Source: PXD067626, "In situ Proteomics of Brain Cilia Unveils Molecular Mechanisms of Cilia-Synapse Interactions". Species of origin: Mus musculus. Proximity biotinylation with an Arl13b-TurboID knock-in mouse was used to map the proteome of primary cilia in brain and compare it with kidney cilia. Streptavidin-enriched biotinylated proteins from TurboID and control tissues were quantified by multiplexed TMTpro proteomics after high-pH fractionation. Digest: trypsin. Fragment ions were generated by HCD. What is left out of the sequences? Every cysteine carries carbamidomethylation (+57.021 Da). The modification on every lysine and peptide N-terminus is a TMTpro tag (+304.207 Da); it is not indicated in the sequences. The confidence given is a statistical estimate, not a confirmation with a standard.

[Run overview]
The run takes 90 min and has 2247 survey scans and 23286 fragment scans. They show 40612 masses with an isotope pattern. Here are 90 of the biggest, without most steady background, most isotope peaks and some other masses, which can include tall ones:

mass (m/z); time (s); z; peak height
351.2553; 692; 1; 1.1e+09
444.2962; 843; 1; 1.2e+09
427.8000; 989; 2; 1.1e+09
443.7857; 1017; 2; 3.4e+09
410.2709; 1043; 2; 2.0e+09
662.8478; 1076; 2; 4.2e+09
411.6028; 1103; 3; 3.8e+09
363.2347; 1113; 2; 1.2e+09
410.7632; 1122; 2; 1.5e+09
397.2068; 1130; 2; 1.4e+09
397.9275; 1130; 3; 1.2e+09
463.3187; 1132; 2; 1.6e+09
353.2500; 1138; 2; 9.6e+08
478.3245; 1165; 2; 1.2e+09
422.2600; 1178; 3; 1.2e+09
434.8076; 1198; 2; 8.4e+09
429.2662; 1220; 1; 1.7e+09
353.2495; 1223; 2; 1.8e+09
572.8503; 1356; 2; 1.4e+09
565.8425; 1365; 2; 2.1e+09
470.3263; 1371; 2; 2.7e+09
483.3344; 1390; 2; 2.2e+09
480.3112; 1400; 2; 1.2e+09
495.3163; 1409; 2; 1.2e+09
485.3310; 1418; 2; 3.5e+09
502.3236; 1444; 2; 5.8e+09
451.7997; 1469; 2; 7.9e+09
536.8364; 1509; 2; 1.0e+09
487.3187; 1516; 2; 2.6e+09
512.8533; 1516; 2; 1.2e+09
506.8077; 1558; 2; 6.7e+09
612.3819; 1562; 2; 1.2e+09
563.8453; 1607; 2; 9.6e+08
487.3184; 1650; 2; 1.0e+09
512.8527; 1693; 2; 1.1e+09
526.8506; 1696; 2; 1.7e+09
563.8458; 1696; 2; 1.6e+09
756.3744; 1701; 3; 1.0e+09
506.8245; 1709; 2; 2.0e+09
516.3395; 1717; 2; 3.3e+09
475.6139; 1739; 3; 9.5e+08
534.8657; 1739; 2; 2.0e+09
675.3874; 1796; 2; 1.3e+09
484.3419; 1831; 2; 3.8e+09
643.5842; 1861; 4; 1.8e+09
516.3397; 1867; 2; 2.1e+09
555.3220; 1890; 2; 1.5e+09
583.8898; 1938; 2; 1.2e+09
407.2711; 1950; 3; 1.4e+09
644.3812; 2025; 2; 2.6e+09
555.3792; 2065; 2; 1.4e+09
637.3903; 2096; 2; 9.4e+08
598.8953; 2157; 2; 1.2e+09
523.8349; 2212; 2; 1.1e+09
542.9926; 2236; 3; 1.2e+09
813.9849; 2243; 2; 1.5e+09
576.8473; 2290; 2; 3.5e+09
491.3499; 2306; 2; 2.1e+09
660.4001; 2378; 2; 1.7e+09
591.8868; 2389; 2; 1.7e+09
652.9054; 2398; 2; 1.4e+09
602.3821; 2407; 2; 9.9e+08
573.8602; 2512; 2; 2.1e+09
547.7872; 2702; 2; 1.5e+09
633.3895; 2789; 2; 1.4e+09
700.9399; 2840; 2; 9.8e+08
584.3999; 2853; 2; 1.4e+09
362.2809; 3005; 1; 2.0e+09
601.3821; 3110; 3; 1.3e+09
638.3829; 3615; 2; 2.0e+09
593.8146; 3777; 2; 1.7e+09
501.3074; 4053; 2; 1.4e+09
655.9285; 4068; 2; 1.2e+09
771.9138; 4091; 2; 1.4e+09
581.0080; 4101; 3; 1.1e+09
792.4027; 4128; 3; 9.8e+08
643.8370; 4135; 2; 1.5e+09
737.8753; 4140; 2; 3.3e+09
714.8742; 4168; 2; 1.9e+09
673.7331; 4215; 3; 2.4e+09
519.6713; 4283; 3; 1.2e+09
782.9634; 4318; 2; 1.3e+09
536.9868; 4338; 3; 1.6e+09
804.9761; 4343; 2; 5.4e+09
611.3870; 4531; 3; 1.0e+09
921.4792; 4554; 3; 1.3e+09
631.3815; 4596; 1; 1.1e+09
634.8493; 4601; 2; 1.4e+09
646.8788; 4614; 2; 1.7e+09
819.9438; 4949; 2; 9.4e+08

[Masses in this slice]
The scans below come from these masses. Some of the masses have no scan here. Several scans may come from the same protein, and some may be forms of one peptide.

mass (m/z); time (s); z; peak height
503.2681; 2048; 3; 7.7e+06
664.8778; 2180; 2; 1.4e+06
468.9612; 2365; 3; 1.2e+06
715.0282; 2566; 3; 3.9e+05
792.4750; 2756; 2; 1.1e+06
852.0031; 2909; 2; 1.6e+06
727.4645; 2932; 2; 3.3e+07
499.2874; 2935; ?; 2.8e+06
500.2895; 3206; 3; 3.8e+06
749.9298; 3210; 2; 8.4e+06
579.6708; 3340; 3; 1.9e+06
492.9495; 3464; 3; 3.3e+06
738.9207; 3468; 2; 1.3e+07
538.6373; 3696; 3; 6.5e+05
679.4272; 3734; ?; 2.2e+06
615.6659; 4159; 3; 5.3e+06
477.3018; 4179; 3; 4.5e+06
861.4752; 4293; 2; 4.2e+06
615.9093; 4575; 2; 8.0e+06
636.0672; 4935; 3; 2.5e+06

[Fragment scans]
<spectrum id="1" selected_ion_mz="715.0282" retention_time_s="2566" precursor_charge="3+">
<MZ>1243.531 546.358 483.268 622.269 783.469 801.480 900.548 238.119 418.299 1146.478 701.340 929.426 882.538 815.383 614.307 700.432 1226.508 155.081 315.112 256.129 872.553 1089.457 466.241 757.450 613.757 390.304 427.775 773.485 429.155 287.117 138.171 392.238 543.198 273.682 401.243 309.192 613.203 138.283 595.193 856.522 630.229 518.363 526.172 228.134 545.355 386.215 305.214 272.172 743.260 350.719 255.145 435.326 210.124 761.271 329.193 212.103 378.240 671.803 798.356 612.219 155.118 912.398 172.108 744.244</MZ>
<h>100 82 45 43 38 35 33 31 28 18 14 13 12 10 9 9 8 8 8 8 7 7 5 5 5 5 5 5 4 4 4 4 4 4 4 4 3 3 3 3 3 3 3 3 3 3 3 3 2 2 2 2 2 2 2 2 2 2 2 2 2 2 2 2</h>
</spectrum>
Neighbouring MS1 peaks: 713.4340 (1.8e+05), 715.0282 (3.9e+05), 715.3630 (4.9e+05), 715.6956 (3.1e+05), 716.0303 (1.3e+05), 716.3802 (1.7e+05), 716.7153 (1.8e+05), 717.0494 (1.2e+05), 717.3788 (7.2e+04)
Peptide candidates: {"IQPGTVPGCNNSMPGGPR": 0.99}
Protein: Phospholipid phosphatase-related protein type 4 (Plppr4, Q7TME0)
Peak identities: internal PG 155.081; internal PGG 212.103; internal PGT-H2O 238.119; y2-NH3 255.145; internal PGT 256.129; y2 272.172; tag ion 305.214; internal PGC 315.112; y3 329.193; y4 386.215; a1 390.304; b1 418.299; internal PGCN 429.155; y5-NH3 466.241; y5 483.268; a2 518.363; internal PGCNN 543.198; b2 546.358; y12-NH3++ 613.757; y6 614.307; y12++ 622.269; internal PGCNNS 630.229; y13++ 671.803; b4 700.432; y7 701.340; a5 773.485; b5-H2O 783.469; y8-NH3 798.356; b5 801.480; y8 815.383; a6 872.553; b6-H2O 882.538; b6 900.548; y9-NH3 912.398; y9 929.426; y10 1089.457; y11 1146.478; y12-NH3 1226.508; y12 1243.531

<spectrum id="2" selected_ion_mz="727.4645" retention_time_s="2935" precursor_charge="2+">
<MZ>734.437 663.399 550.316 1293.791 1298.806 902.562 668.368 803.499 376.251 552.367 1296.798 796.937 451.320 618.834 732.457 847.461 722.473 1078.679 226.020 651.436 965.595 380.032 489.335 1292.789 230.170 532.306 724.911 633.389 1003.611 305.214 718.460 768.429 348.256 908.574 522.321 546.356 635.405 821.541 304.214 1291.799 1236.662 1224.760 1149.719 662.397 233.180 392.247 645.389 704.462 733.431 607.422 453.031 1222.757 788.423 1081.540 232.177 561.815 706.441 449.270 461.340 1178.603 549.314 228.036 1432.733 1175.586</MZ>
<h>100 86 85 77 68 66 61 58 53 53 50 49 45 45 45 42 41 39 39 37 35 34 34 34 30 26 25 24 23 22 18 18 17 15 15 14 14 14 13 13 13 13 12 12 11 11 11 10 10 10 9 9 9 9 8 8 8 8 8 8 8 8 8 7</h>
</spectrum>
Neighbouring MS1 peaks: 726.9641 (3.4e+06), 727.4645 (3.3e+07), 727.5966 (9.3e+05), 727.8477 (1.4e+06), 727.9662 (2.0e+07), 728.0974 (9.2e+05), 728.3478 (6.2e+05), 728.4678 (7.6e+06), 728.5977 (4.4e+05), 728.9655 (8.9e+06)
Peptide candidates: {"ALGSVAVTK": 0.99}
Protein: Transgelin-3 (Tagln3, Q9R1Q8)
Peak identities: tag ion 305.214; a1 348.256; b1 376.251; y1 451.320; a2 461.340; b2 489.335; b3 546.356; y2 552.367; b4 633.389; y3 651.436; y4-H2O 704.462; precursor-H2O++ 718.460; y4 722.473; b5 732.457; b6 803.499; y5 821.541; b7 902.562; y6 908.574; y7 965.595; b8 1003.611; y8 1078.679

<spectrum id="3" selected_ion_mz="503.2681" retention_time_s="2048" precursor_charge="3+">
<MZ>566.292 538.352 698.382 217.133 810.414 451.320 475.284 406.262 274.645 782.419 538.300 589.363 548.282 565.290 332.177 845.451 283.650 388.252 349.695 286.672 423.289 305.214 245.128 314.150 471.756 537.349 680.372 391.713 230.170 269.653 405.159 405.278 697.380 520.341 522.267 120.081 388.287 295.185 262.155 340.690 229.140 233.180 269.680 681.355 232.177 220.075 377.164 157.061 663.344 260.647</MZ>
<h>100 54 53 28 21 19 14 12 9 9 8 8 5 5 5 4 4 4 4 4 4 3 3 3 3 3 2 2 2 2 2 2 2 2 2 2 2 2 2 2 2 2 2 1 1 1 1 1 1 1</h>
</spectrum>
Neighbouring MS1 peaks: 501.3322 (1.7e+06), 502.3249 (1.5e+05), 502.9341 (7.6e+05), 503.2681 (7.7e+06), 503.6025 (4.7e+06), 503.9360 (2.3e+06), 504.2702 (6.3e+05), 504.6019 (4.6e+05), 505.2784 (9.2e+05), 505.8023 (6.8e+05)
Peptide candidates: {"TCPFCSK": 0.99}
Protein: Prostaglandin E synthase 2 (Ptges2, Q8BWM0)
Peak identities: immonium F 120.081; internal PF-CO 217.133; internal PF 245.128; y2++ 269.680; tag ion 305.214; y3-H2O++ 340.690; y3++ 349.695; internal CPF 405.159; b1 406.262; y1 451.320; y5++ 471.756; y2-H2O 520.341; a2 538.300; y2 538.352; b2-H2O 548.282; b2 566.292; b3 663.344; y3-H2O 680.372; y3-NH3 681.355; y3 698.382; a4 782.419; b4 810.414; y4 845.451

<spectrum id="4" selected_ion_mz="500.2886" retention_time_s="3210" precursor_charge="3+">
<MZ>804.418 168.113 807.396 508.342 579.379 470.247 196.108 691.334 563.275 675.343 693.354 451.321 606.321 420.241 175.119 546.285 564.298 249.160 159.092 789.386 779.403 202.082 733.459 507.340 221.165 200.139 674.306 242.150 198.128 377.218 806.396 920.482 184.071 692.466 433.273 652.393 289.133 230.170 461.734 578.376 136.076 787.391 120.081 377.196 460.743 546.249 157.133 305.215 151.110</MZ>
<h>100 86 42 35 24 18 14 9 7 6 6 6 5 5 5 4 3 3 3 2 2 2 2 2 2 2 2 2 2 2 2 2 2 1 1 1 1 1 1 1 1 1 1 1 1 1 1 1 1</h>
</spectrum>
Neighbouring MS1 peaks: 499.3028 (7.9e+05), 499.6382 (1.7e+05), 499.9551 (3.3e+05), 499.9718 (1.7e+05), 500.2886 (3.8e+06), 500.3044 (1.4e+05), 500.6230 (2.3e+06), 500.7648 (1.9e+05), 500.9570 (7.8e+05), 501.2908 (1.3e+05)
Peptide candidates: {"DWSNLAGK": 0.99}
Protein: Podocalyxin-like protein 2 (Podxl2, Q8CAE9)
Peak identities: immonium W 159.092; internal LAG 242.150; tag ion 305.215; b1 420.241; y1 451.321; y2 508.342; y3 579.379; b2 606.321; b3-H2O 675.343; y4 692.466; b3 693.354; a4 779.403; b4-H2O 789.386; b4 807.396; b5 920.482

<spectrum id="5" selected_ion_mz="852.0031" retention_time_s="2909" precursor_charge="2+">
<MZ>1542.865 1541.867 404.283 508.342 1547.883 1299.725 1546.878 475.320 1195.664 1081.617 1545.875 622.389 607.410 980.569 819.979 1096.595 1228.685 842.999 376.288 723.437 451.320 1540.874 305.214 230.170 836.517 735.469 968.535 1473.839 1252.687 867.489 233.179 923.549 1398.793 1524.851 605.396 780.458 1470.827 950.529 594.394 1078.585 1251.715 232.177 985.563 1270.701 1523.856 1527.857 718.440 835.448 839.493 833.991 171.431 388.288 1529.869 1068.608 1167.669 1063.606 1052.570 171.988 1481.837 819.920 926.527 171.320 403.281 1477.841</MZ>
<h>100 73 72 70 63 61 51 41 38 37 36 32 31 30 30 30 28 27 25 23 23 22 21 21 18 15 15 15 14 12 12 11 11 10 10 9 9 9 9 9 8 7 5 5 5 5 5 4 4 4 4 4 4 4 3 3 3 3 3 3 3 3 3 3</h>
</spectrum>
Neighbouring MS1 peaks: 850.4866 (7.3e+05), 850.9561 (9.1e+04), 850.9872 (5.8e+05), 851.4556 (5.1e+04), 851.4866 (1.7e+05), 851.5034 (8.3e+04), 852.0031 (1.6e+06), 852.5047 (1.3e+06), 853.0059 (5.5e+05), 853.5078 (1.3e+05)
Peptide candidates: {"VAFTGSTQVGK": 0.99}
Protein: Aldehyde dehydrogenase 1A1 (Aldh1a1, P24549)
Peak identities: tag ion 305.214; a1 376.288; b1 404.283; y1 451.320; b2 475.320; y2 508.342; a3 594.394; y3 607.410; b3 622.389; y4-NH3 718.440; b4 723.437; y4 735.469; b5 780.458; y5 836.517; a6 839.493; precursor-H2O++ 842.999; b6 867.489; y6 923.549; b7-H2O 950.529; b7 968.535; y7 980.569; y8-H2O 1063.606; a8 1068.608; b8-H2O 1078.585; y8 1081.617; b8 1096.595; a9 1167.669; b9 1195.664; y9 1228.685; b10 1252.687; y10 1299.725

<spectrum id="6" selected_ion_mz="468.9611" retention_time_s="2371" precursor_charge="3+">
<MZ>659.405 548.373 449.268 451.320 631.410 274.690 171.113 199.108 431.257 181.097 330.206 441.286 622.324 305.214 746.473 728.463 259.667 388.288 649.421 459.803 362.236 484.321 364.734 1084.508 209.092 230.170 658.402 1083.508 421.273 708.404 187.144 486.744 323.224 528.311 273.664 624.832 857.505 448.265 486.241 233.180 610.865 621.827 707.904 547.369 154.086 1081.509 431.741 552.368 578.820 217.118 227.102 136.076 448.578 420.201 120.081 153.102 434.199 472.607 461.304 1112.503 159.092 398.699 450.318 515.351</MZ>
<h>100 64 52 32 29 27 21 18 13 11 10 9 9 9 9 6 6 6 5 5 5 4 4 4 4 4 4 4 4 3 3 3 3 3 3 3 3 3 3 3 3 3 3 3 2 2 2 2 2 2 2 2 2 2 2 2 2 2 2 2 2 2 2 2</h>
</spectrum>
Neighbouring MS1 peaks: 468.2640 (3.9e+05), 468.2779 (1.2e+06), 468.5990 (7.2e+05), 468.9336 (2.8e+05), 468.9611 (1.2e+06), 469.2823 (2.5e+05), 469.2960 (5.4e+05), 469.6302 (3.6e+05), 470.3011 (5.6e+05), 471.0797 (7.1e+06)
Peptide candidates: {"GSPLPTPK": 0.99}
Protein: Serine/threonine-protein kinase BRSK2 (Brsk2, Q69Z98)
Peak identities: internal PT-CO 171.113; internal PT-H2O 181.097; internal PT 199.108; y2++ 274.690; tag ion 305.214; b1 362.236; y4-H2O++ 364.734; a2 421.273; b2-H2O 431.257; b2 449.268; y1 451.320; b3-H2O 528.311; y2 548.373; y3-H2O 631.410; y3 649.421; b4 659.405; y4-H2O 728.463; y4 746.473; b6 857.505

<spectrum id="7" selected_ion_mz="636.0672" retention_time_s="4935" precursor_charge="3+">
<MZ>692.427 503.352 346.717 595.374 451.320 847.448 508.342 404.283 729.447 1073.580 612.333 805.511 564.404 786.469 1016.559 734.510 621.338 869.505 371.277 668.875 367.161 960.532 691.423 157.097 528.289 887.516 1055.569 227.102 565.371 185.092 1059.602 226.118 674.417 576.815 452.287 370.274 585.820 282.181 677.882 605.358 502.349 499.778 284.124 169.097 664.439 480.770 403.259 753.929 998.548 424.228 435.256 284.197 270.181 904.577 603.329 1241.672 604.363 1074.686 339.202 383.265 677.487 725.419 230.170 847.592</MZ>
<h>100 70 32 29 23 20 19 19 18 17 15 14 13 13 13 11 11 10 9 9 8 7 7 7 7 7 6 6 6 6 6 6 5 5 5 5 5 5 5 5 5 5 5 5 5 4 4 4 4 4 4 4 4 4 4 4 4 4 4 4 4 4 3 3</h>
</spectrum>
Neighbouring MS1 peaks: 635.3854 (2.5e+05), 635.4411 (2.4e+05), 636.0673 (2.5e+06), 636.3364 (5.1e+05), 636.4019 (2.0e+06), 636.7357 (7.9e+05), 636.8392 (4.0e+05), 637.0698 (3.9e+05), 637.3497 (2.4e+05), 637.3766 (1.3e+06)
Peptide candidates: {"EGLQDIVIGIIK": 0.90}
Protein: Guanylate cyclase soluble subunit beta-1 (Gucy1b1, O54865)
Peak identities: y1 451.320; y2 564.404; b3 604.363; y3 677.487; y4 734.510; b5 847.448; y5 847.592; b6 960.532; b7 1059.602

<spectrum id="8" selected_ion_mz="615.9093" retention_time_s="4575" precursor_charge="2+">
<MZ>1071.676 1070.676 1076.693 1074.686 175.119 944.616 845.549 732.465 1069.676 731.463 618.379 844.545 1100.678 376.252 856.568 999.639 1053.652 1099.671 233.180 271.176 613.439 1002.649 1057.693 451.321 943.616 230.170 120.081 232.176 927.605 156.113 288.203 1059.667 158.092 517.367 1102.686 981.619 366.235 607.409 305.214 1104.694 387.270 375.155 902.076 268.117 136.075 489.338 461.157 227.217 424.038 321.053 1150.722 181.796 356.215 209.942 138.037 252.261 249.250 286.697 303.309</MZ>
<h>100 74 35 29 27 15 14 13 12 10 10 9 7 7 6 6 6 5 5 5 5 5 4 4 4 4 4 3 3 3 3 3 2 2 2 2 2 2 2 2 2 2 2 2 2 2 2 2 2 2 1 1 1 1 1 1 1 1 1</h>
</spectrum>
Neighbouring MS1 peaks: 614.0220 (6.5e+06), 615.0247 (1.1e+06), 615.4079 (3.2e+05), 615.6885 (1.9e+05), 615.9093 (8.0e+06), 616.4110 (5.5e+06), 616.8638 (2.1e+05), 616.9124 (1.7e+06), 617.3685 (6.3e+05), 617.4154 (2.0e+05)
Peptide candidates: {"ALELLVIR": 0.99}
Protein: Guanylate cyclase soluble subunit beta-1 (Gucy1b1, O54865)
Peak identities: y1-NH3 158.092; y1 175.119; y2-NH3 271.176; y2 288.203; tag ion 305.214; b1 376.252; y3 387.270; b2 489.338; y5 613.439; b3 618.379; b4 731.463; b5 844.545; b6 943.616

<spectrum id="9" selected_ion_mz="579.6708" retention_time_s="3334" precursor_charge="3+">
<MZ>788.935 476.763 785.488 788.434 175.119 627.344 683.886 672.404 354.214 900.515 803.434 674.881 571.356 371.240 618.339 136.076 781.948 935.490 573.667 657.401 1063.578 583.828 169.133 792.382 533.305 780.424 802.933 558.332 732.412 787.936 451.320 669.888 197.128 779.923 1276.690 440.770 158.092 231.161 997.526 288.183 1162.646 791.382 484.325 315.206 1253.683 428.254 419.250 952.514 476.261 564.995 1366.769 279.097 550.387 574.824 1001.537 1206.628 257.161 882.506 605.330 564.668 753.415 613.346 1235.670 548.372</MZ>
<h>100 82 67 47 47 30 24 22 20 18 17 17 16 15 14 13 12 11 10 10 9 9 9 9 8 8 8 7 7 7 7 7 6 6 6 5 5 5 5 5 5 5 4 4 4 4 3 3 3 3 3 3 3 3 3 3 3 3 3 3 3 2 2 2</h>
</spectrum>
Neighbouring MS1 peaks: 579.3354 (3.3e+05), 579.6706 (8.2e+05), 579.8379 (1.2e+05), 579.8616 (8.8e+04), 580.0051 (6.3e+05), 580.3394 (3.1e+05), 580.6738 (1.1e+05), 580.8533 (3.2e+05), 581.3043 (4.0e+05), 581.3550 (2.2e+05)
Peptide candidates: {"RNVYDLTSIPVR": 0.99}
Protein: FAS-associated factor 1 (Faf1, P54731)
Peak identities: immonium Y 136.076; y1-NH3 158.092; internal PV-CO 169.133; y1 175.119; internal PV 197.128; b1++ 231.161; y2-NH3 257.161; internal YD 279.097; b2++ 288.183; y3-NH3 354.214; y3 371.240; b4++ 419.250; b5++ 476.763; y4 484.325; b6++ 533.305; b2-NH3 558.332; y5 571.356; precursor-H2O+++ 573.667; b7-H2O++ 574.824; b7++ 583.828; b8-H2O++ 618.339; b8++ 627.344; b3-NH3 657.401; y6 672.404; b9-H2O++ 674.881; b9++ 683.886; b10++ 732.412; b11++ 781.948; y7 785.488; y8-H2O 882.506; y8 900.515; b5-NH3 935.490; b5 952.514; y9 1063.578; y10 1162.646; b8-H2O 1235.670; b8 1253.683; y11 1276.690; b9 1366.769

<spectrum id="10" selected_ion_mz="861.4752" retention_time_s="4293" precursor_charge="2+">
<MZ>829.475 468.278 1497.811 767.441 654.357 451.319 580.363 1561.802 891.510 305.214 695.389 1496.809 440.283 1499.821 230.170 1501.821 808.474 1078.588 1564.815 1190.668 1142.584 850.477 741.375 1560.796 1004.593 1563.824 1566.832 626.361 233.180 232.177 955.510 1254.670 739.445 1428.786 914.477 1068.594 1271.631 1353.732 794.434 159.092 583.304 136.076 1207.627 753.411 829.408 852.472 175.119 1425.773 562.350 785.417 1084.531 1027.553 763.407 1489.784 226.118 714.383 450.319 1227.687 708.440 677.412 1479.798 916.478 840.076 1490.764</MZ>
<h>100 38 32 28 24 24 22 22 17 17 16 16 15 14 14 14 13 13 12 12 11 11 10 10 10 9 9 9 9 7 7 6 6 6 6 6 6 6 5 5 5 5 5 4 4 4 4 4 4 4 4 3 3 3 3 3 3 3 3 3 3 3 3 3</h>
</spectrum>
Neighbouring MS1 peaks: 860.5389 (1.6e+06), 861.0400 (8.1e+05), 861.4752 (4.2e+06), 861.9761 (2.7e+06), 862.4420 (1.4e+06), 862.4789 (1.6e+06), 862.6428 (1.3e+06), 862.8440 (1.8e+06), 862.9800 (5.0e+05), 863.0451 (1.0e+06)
Peptide candidates: {"YWLM(ox)LDEK": 0.99}
Protein: Prostaglandin E synthase 2 (Ptges2, Q8BWM0)
Peak identities: immonium Y 136.076; immonium W 159.092; tag ion 305.214; a1 440.283; y1 451.319; b1 468.278; y2-H2O 562.350; y2 580.363; a2 626.361; b2 654.357; y3 695.389; a3 739.445; b3 767.441; y4 808.474; precursor-CH4SO++ 829.475; b4-CH4SO 850.477; precursor-H2O++ 852.472; y5-CH4SO 891.510; b4 914.477; y5 955.510; y6-CH4SO 1004.593; b5 1027.553; y6 1068.594; b6-CH4SO 1078.588; b6 1142.584; y7-CH4SO 1190.668; b7-CH4SO 1207.627; y7 1254.670; b7 1271.631

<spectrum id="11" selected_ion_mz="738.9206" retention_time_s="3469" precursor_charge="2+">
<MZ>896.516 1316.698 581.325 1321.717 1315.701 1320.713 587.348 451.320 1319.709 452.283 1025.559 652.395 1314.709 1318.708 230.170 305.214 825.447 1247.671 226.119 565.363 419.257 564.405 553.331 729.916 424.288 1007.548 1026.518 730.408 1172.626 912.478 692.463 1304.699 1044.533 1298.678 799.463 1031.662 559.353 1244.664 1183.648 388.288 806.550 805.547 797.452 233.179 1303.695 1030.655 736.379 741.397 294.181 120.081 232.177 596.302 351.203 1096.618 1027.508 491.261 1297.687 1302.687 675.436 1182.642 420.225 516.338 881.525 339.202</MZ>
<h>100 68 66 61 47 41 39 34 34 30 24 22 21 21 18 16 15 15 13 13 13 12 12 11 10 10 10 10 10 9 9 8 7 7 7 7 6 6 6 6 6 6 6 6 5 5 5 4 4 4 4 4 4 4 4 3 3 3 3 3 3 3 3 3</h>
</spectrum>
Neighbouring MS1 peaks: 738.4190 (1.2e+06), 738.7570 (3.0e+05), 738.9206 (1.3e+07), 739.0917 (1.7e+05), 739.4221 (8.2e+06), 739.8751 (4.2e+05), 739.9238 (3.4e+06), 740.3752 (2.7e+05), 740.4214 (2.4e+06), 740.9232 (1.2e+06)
Peptide candidates: {"FEPFSNK": 0.99}
Protein: Calreticulin (Calr, P14211)
Peak identities: immonium F 120.081; tag ion 305.214; a1 424.288; y1 451.320; b1 452.283; a2 553.331; y2 565.363; b2 581.325; y3 652.395; precursor-H2O++ 729.916; precursor-NH3++ 730.408; a4 797.452; y4 799.463; b4 825.447; y5 896.516; b5 912.478; y6-H2O 1007.548; y6 1025.559; b6 1026.518

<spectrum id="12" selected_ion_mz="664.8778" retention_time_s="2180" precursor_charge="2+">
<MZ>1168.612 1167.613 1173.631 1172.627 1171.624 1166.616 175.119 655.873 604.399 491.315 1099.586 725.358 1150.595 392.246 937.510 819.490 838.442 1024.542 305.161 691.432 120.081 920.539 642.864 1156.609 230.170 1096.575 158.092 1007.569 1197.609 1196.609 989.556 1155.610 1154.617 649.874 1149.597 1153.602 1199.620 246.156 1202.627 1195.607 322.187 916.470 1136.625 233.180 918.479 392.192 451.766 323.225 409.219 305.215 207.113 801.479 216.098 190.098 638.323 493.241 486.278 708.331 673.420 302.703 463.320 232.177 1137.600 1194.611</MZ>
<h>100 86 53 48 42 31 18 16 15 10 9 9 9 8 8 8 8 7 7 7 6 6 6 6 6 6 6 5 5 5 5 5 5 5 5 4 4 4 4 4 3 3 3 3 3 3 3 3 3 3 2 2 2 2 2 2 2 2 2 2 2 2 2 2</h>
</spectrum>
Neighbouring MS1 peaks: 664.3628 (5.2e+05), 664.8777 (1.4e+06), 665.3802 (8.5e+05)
Peptide candidates: {"SVISQTSFR": 0.80, "SVLSQTSFR": 0.15}
Protein: Serine/threonine-protein kinase BRSK2 (Brsk2, Q69Z98) (or a close relative)
Peak identities for the first candidate: immonium F 120.081; y1-NH3 158.092; y1 175.119; y2-NH3 305.161; tag ion 305.215; y2 322.187; y3-NH3 392.192; b1 392.246; y3 409.219; a2 463.320; b2 491.315; y4-NH3 493.241; b3 604.399; y5 638.323; precursor-H2O++ 655.873; b4-H2O 673.420; b4 691.432; y6-NH3 708.331; y6 725.358; b5-H2O 801.479; b5 819.490; y7 838.442; b6 920.539; y8 937.510; b7-H2O 989.556; b7 1007.569; b8-H2O 1136.625; b8-NH3 1137.600

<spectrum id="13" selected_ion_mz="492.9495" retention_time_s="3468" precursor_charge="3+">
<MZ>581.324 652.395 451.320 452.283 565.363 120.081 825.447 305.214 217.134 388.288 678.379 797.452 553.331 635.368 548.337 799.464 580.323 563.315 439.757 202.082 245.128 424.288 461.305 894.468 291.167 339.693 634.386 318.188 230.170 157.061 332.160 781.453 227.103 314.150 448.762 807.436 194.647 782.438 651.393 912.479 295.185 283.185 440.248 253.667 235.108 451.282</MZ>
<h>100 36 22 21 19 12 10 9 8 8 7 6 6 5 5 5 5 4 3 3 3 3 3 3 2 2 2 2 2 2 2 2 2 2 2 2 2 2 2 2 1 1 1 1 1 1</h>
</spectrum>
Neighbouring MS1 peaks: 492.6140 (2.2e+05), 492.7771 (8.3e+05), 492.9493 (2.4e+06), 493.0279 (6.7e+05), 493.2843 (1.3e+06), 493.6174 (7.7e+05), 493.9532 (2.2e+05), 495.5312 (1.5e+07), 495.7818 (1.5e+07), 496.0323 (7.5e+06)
Same neutral mass as scan 11, at another charge and at about the same time. Shared peaks include scan 11's b1, b2, b4, b5, y1, y2, y3 and y4.
Peptide candidates: {"FEPFSNK": 0.99}
Protein: Calreticulin (Calr, P14211)
Peak identities: immonium F 120.081; internal SN 202.082; internal PF-CO 217.134; internal EP 227.103; internal FS 235.108; internal PF 245.128; y2++ 283.185; tag ion 305.214; internal PFS-H2O 314.150; y3-NH3++ 318.188; internal PFS 332.160; a1 424.288; y5-H2O++ 439.757; y5-NH3++ 440.248; y5++ 448.762; y1 451.320; b1 452.283; y2-NH3 548.337; a2 553.331; b2-H2O 563.315; y2 565.363; b2 581.324; y3-H2O 634.386; y3-NH3 635.368; y3 652.395; b3 678.379; y4-H2O 781.453; y4-NH3 782.438; a4 797.452; y4 799.464; b4-H2O 807.436; b4 825.447; b5-H2O 894.468; b5 912.479

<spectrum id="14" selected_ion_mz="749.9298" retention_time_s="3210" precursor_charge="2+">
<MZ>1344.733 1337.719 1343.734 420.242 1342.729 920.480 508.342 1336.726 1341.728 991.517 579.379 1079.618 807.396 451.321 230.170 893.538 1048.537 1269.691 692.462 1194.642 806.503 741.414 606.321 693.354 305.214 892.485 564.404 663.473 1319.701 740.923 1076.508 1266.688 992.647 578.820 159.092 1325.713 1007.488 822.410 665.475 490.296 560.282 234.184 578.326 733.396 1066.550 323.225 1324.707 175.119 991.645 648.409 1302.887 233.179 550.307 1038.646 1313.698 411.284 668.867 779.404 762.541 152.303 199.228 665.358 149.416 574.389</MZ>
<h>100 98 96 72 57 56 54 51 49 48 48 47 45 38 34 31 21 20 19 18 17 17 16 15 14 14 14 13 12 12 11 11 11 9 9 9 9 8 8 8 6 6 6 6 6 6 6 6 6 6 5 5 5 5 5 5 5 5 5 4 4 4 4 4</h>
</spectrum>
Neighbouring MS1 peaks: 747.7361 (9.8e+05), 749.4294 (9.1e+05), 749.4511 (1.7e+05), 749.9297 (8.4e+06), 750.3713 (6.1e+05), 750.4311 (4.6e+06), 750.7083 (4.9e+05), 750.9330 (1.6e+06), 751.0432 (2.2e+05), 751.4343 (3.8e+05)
Same neutral mass as scan 4, at another charge and at about the same time. The peaks in common include that scan's b2, b3, b4, b5, y1, y2, y3 and y4.
Peptide candidates: {"DWSNLAGK": 0.99}
Protein: Podocalyxin-like protein 2 (Podxl2, Q8CAE9)
Peak identities: immonium W 159.092; tag ion 305.214; b1 420.242; y1 451.321; y2 508.342; a2 578.326; y3 579.379; b2 606.321; a3 665.358; y4 692.462; b3 693.354; precursor-H2O++ 740.923; precursor-NH3++ 741.414; a4 779.404; y5 806.503; b4 807.396; a5 892.485; y6 893.538; b5 920.480; b6 991.517; b7 1048.537; y7 1079.618

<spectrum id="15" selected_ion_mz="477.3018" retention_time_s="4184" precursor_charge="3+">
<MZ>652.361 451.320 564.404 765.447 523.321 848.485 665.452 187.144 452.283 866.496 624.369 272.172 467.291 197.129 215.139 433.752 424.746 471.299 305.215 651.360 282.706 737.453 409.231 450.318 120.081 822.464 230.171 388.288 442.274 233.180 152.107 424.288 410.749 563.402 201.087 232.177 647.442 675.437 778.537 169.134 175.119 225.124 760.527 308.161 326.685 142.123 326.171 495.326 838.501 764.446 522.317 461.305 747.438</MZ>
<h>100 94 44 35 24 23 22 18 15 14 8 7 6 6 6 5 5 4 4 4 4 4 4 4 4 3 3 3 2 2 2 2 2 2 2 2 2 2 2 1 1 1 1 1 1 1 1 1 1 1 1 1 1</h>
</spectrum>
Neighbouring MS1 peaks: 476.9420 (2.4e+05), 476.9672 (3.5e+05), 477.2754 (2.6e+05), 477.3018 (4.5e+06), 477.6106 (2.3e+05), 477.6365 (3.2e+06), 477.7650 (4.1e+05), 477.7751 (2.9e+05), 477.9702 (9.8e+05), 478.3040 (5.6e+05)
Peptide candidates: {"FAELTLK": 0.99}
Protein: Cytosolic 10-formyltetrahydrofolate dehydrogenase (Aldh1l1, Q8R0Y6)
Peak identities: immonium F 120.081; internal LT-CO 187.144; internal LT-H2O 197.129; internal AE 201.087; internal LT 215.139; y2++ 282.706; tag ion 305.215; a1 424.288; y1 451.320; b1 452.283; precursor-H2O+++ 471.299; a2 495.326; b2 523.321; y2 564.404; a3 624.369; y3-H2O 647.442; b3 652.361; y3 665.452; a4 737.453; b4-H2O 747.438; y4-H2O 760.527; b4 765.447; y4 778.537; a5 838.501; b5-H2O 848.485; b5 866.496

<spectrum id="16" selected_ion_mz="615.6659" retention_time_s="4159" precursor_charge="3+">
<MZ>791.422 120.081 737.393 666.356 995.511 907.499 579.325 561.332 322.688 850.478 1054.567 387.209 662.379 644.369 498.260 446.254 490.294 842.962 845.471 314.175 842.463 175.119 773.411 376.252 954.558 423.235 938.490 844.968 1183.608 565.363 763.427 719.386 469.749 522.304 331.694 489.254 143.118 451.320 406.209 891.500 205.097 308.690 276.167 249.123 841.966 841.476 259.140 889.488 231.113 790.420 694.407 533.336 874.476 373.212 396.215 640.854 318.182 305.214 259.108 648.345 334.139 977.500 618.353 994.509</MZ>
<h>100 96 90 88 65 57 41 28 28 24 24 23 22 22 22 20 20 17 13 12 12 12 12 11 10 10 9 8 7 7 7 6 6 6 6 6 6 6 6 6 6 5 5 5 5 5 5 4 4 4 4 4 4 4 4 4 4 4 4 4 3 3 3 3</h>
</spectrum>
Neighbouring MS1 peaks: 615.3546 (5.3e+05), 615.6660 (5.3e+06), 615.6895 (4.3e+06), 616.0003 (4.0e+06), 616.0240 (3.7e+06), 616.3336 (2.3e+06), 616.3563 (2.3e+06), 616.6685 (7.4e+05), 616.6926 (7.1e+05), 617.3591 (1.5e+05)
Peptide candidates: {"ANATEFGLASGVFTR": 0.99}
Protein: Cytosolic 10-formyltetrahydrofolate dehydrogenase (Aldh1l1, Q8R0Y6)
Peak identities: immonium F 120.081; y1 175.119; internal FG 205.097; internal FT-H2O 231.113; internal FT 249.123; y2-NH3 259.140; y2 276.167; tag ion 305.214; internal FGL 318.182; internal EFG 334.139; b1 376.252; y3-NH3 406.209; y3 423.235; b2 490.294; y4 522.304; a3 533.336; b3 561.332; y5 579.325; b4-H2O 644.369; y6-H2O 648.345; b4 662.379; y6 666.356; y7-H2O 719.386; y7 737.393; a5 763.427; b5-H2O 773.411; b5 791.422; y8 850.478; y9-H2O 889.488; y9 907.499; b6 938.490; b7-H2O 977.500; b7 995.511; y10 1054.567; y11 1183.608

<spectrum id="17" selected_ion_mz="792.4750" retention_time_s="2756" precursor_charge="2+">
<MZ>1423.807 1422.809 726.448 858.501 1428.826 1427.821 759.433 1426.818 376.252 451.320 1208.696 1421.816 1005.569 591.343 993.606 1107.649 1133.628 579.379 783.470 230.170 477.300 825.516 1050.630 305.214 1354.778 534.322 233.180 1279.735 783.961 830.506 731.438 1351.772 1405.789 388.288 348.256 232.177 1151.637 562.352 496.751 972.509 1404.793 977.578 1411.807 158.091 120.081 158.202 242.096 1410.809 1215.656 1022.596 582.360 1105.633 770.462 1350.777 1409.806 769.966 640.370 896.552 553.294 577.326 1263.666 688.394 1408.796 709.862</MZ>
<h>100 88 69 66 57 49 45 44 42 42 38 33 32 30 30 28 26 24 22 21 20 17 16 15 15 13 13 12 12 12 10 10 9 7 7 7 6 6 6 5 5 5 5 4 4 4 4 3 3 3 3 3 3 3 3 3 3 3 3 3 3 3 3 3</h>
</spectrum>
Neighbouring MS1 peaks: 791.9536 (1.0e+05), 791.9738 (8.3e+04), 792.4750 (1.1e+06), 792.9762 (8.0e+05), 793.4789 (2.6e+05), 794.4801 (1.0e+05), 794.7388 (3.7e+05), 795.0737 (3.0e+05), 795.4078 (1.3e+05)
Peptide candidates: {"ATGGPAVFQK": 0.99}
Protein: Serine/threonine-protein kinase BRSK2 (Brsk2, Q69Z98)
Peak identities: immonium F 120.081; tag ion 305.214; a1 348.256; b1 376.252; y1 451.320; b2 477.300; b3 534.322; y2-NH3 562.352; y2 579.379; b4 591.343; b5 688.394; y3 726.448; a6 731.438; b6 759.433; precursor-H2O++ 783.470; precursor-NH3++ 783.961; y4 825.516; a7 830.506; b7 858.501; y5 896.552; a8 977.578; y6 993.606; b8 1005.569; y7 1050.630; a9 1105.633; y8 1107.649; b9 1133.628; y9 1208.696

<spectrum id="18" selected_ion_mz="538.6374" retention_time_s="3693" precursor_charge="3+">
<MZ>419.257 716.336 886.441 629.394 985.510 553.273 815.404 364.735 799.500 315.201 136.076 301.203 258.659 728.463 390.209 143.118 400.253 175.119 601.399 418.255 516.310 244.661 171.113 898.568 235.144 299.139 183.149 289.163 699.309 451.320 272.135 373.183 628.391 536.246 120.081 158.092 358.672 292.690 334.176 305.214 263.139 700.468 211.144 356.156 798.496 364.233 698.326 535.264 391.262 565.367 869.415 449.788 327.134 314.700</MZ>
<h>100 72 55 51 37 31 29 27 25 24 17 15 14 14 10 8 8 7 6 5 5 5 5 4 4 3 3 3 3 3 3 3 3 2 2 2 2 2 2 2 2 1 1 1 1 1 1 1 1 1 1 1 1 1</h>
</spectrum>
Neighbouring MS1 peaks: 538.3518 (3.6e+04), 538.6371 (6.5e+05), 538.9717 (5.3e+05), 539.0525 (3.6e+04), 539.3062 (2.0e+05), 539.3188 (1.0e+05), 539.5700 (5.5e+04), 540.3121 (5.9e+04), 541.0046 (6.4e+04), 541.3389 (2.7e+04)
Peptide candidates: {"NPLVAVYYTNR": 0.99}
Protein: E3 ubiquitin-protein ligase CHIP (Stub1, Q9WUD1)
Peak identities: immonium Y 136.076; internal VA-CO 143.118; y1-NH3 158.092; internal VA 171.113; y1 175.119; internal PL-CO 183.149; internal PL 211.144; internal VY-CO 235.144; internal VY 263.139; y2-NH3 272.135; y2 289.163; internal YY-CO 299.139; tag ion 305.214; internal YY 327.134; internal AVY 334.176; y5++ 358.672; y3-NH3 373.183; y3 390.209; a1 391.262; b1 419.257; b2 516.310; y4-H2O 535.264; y4-NH3 536.246; y4 553.273; a3 601.399; b3 629.394; y5-H2O 698.326; y5-NH3 699.309; a4 700.468; y5 716.336; b4 728.463; b5 799.500; y6 815.404; y7-NH3 869.415; y7 886.441; b6 898.568; y8 985.510

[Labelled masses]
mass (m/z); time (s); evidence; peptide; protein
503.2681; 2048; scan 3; TCPFCSK; Ptges2
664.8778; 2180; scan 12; SVISQTSFR (I or L uncertain); Brsk2 (or a close relative)
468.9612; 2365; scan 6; GSPLPTPK; Brsk2
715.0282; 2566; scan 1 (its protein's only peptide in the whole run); IQPGTVPGCNNSMPGGPR; Plppr4 (rests on one peptide)
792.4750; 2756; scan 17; ATGGPAVFQK; Brsk2
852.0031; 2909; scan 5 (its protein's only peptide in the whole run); VAFTGSTQVGK; Aldh1a1 (rests on one peptide)
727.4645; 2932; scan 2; ALGSVAVTK; Tagln3
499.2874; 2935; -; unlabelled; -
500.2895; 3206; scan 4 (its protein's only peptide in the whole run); DWSNLAGK; Podxl2 (rests on one peptide)
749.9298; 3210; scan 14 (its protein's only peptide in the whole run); DWSNLAGK; Podxl2 (rests on one peptide)
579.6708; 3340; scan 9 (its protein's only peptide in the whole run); RNVYDLTSIPVR; Faf1 (rests on one peptide)
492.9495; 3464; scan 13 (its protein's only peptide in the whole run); FEPFSNK; Calr (rests on one peptide)
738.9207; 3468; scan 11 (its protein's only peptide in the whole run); FEPFSNK; Calr (rests on one peptide)
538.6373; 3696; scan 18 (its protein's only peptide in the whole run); NPLVAVYYTNR; Stub1 (rests on one peptide)
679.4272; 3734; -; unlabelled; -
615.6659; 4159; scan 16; ANATEFGLASGVFTR; Aldh1l1
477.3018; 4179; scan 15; FAELTLK; Aldh1l1
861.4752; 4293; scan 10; YWLM(ox)LDEK; Ptges2
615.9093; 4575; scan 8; ALELLVIR; Gucy1b1
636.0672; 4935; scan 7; EGLQDIVIGIIK; Gucy1b1

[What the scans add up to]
- Scans 3 and 10: 2 peptides of Prostaglandin E synthase 2 (Ptges2, Q8BWM0). These scans cover residues 108-114 and 208-215 of its 384 residues.
- Scans 6, 12 and 17: 3 peptides of Serine/threonine-protein kinase BRSK2 (Brsk2, Q69Z98). These scans cover residues 439-446, 564-572 and 577-586 of its 735 residues. 1 of the peptides could also come from a close relative.
- Scans 7 and 8: 2 peptides of Guanylate cyclase soluble subunit beta-1 (Gucy1b1, O54865). These scans cover residues 8-15 and 140-151 of its 620 residues.
- Scans 15 and 16: 2 peptides of Cytosolic 10-formyltetrahydrofolate dehydrogenase (Aldh1l1, Q8R0Y6). These scans cover residues 609-615 and 827-841 of its 902 residues.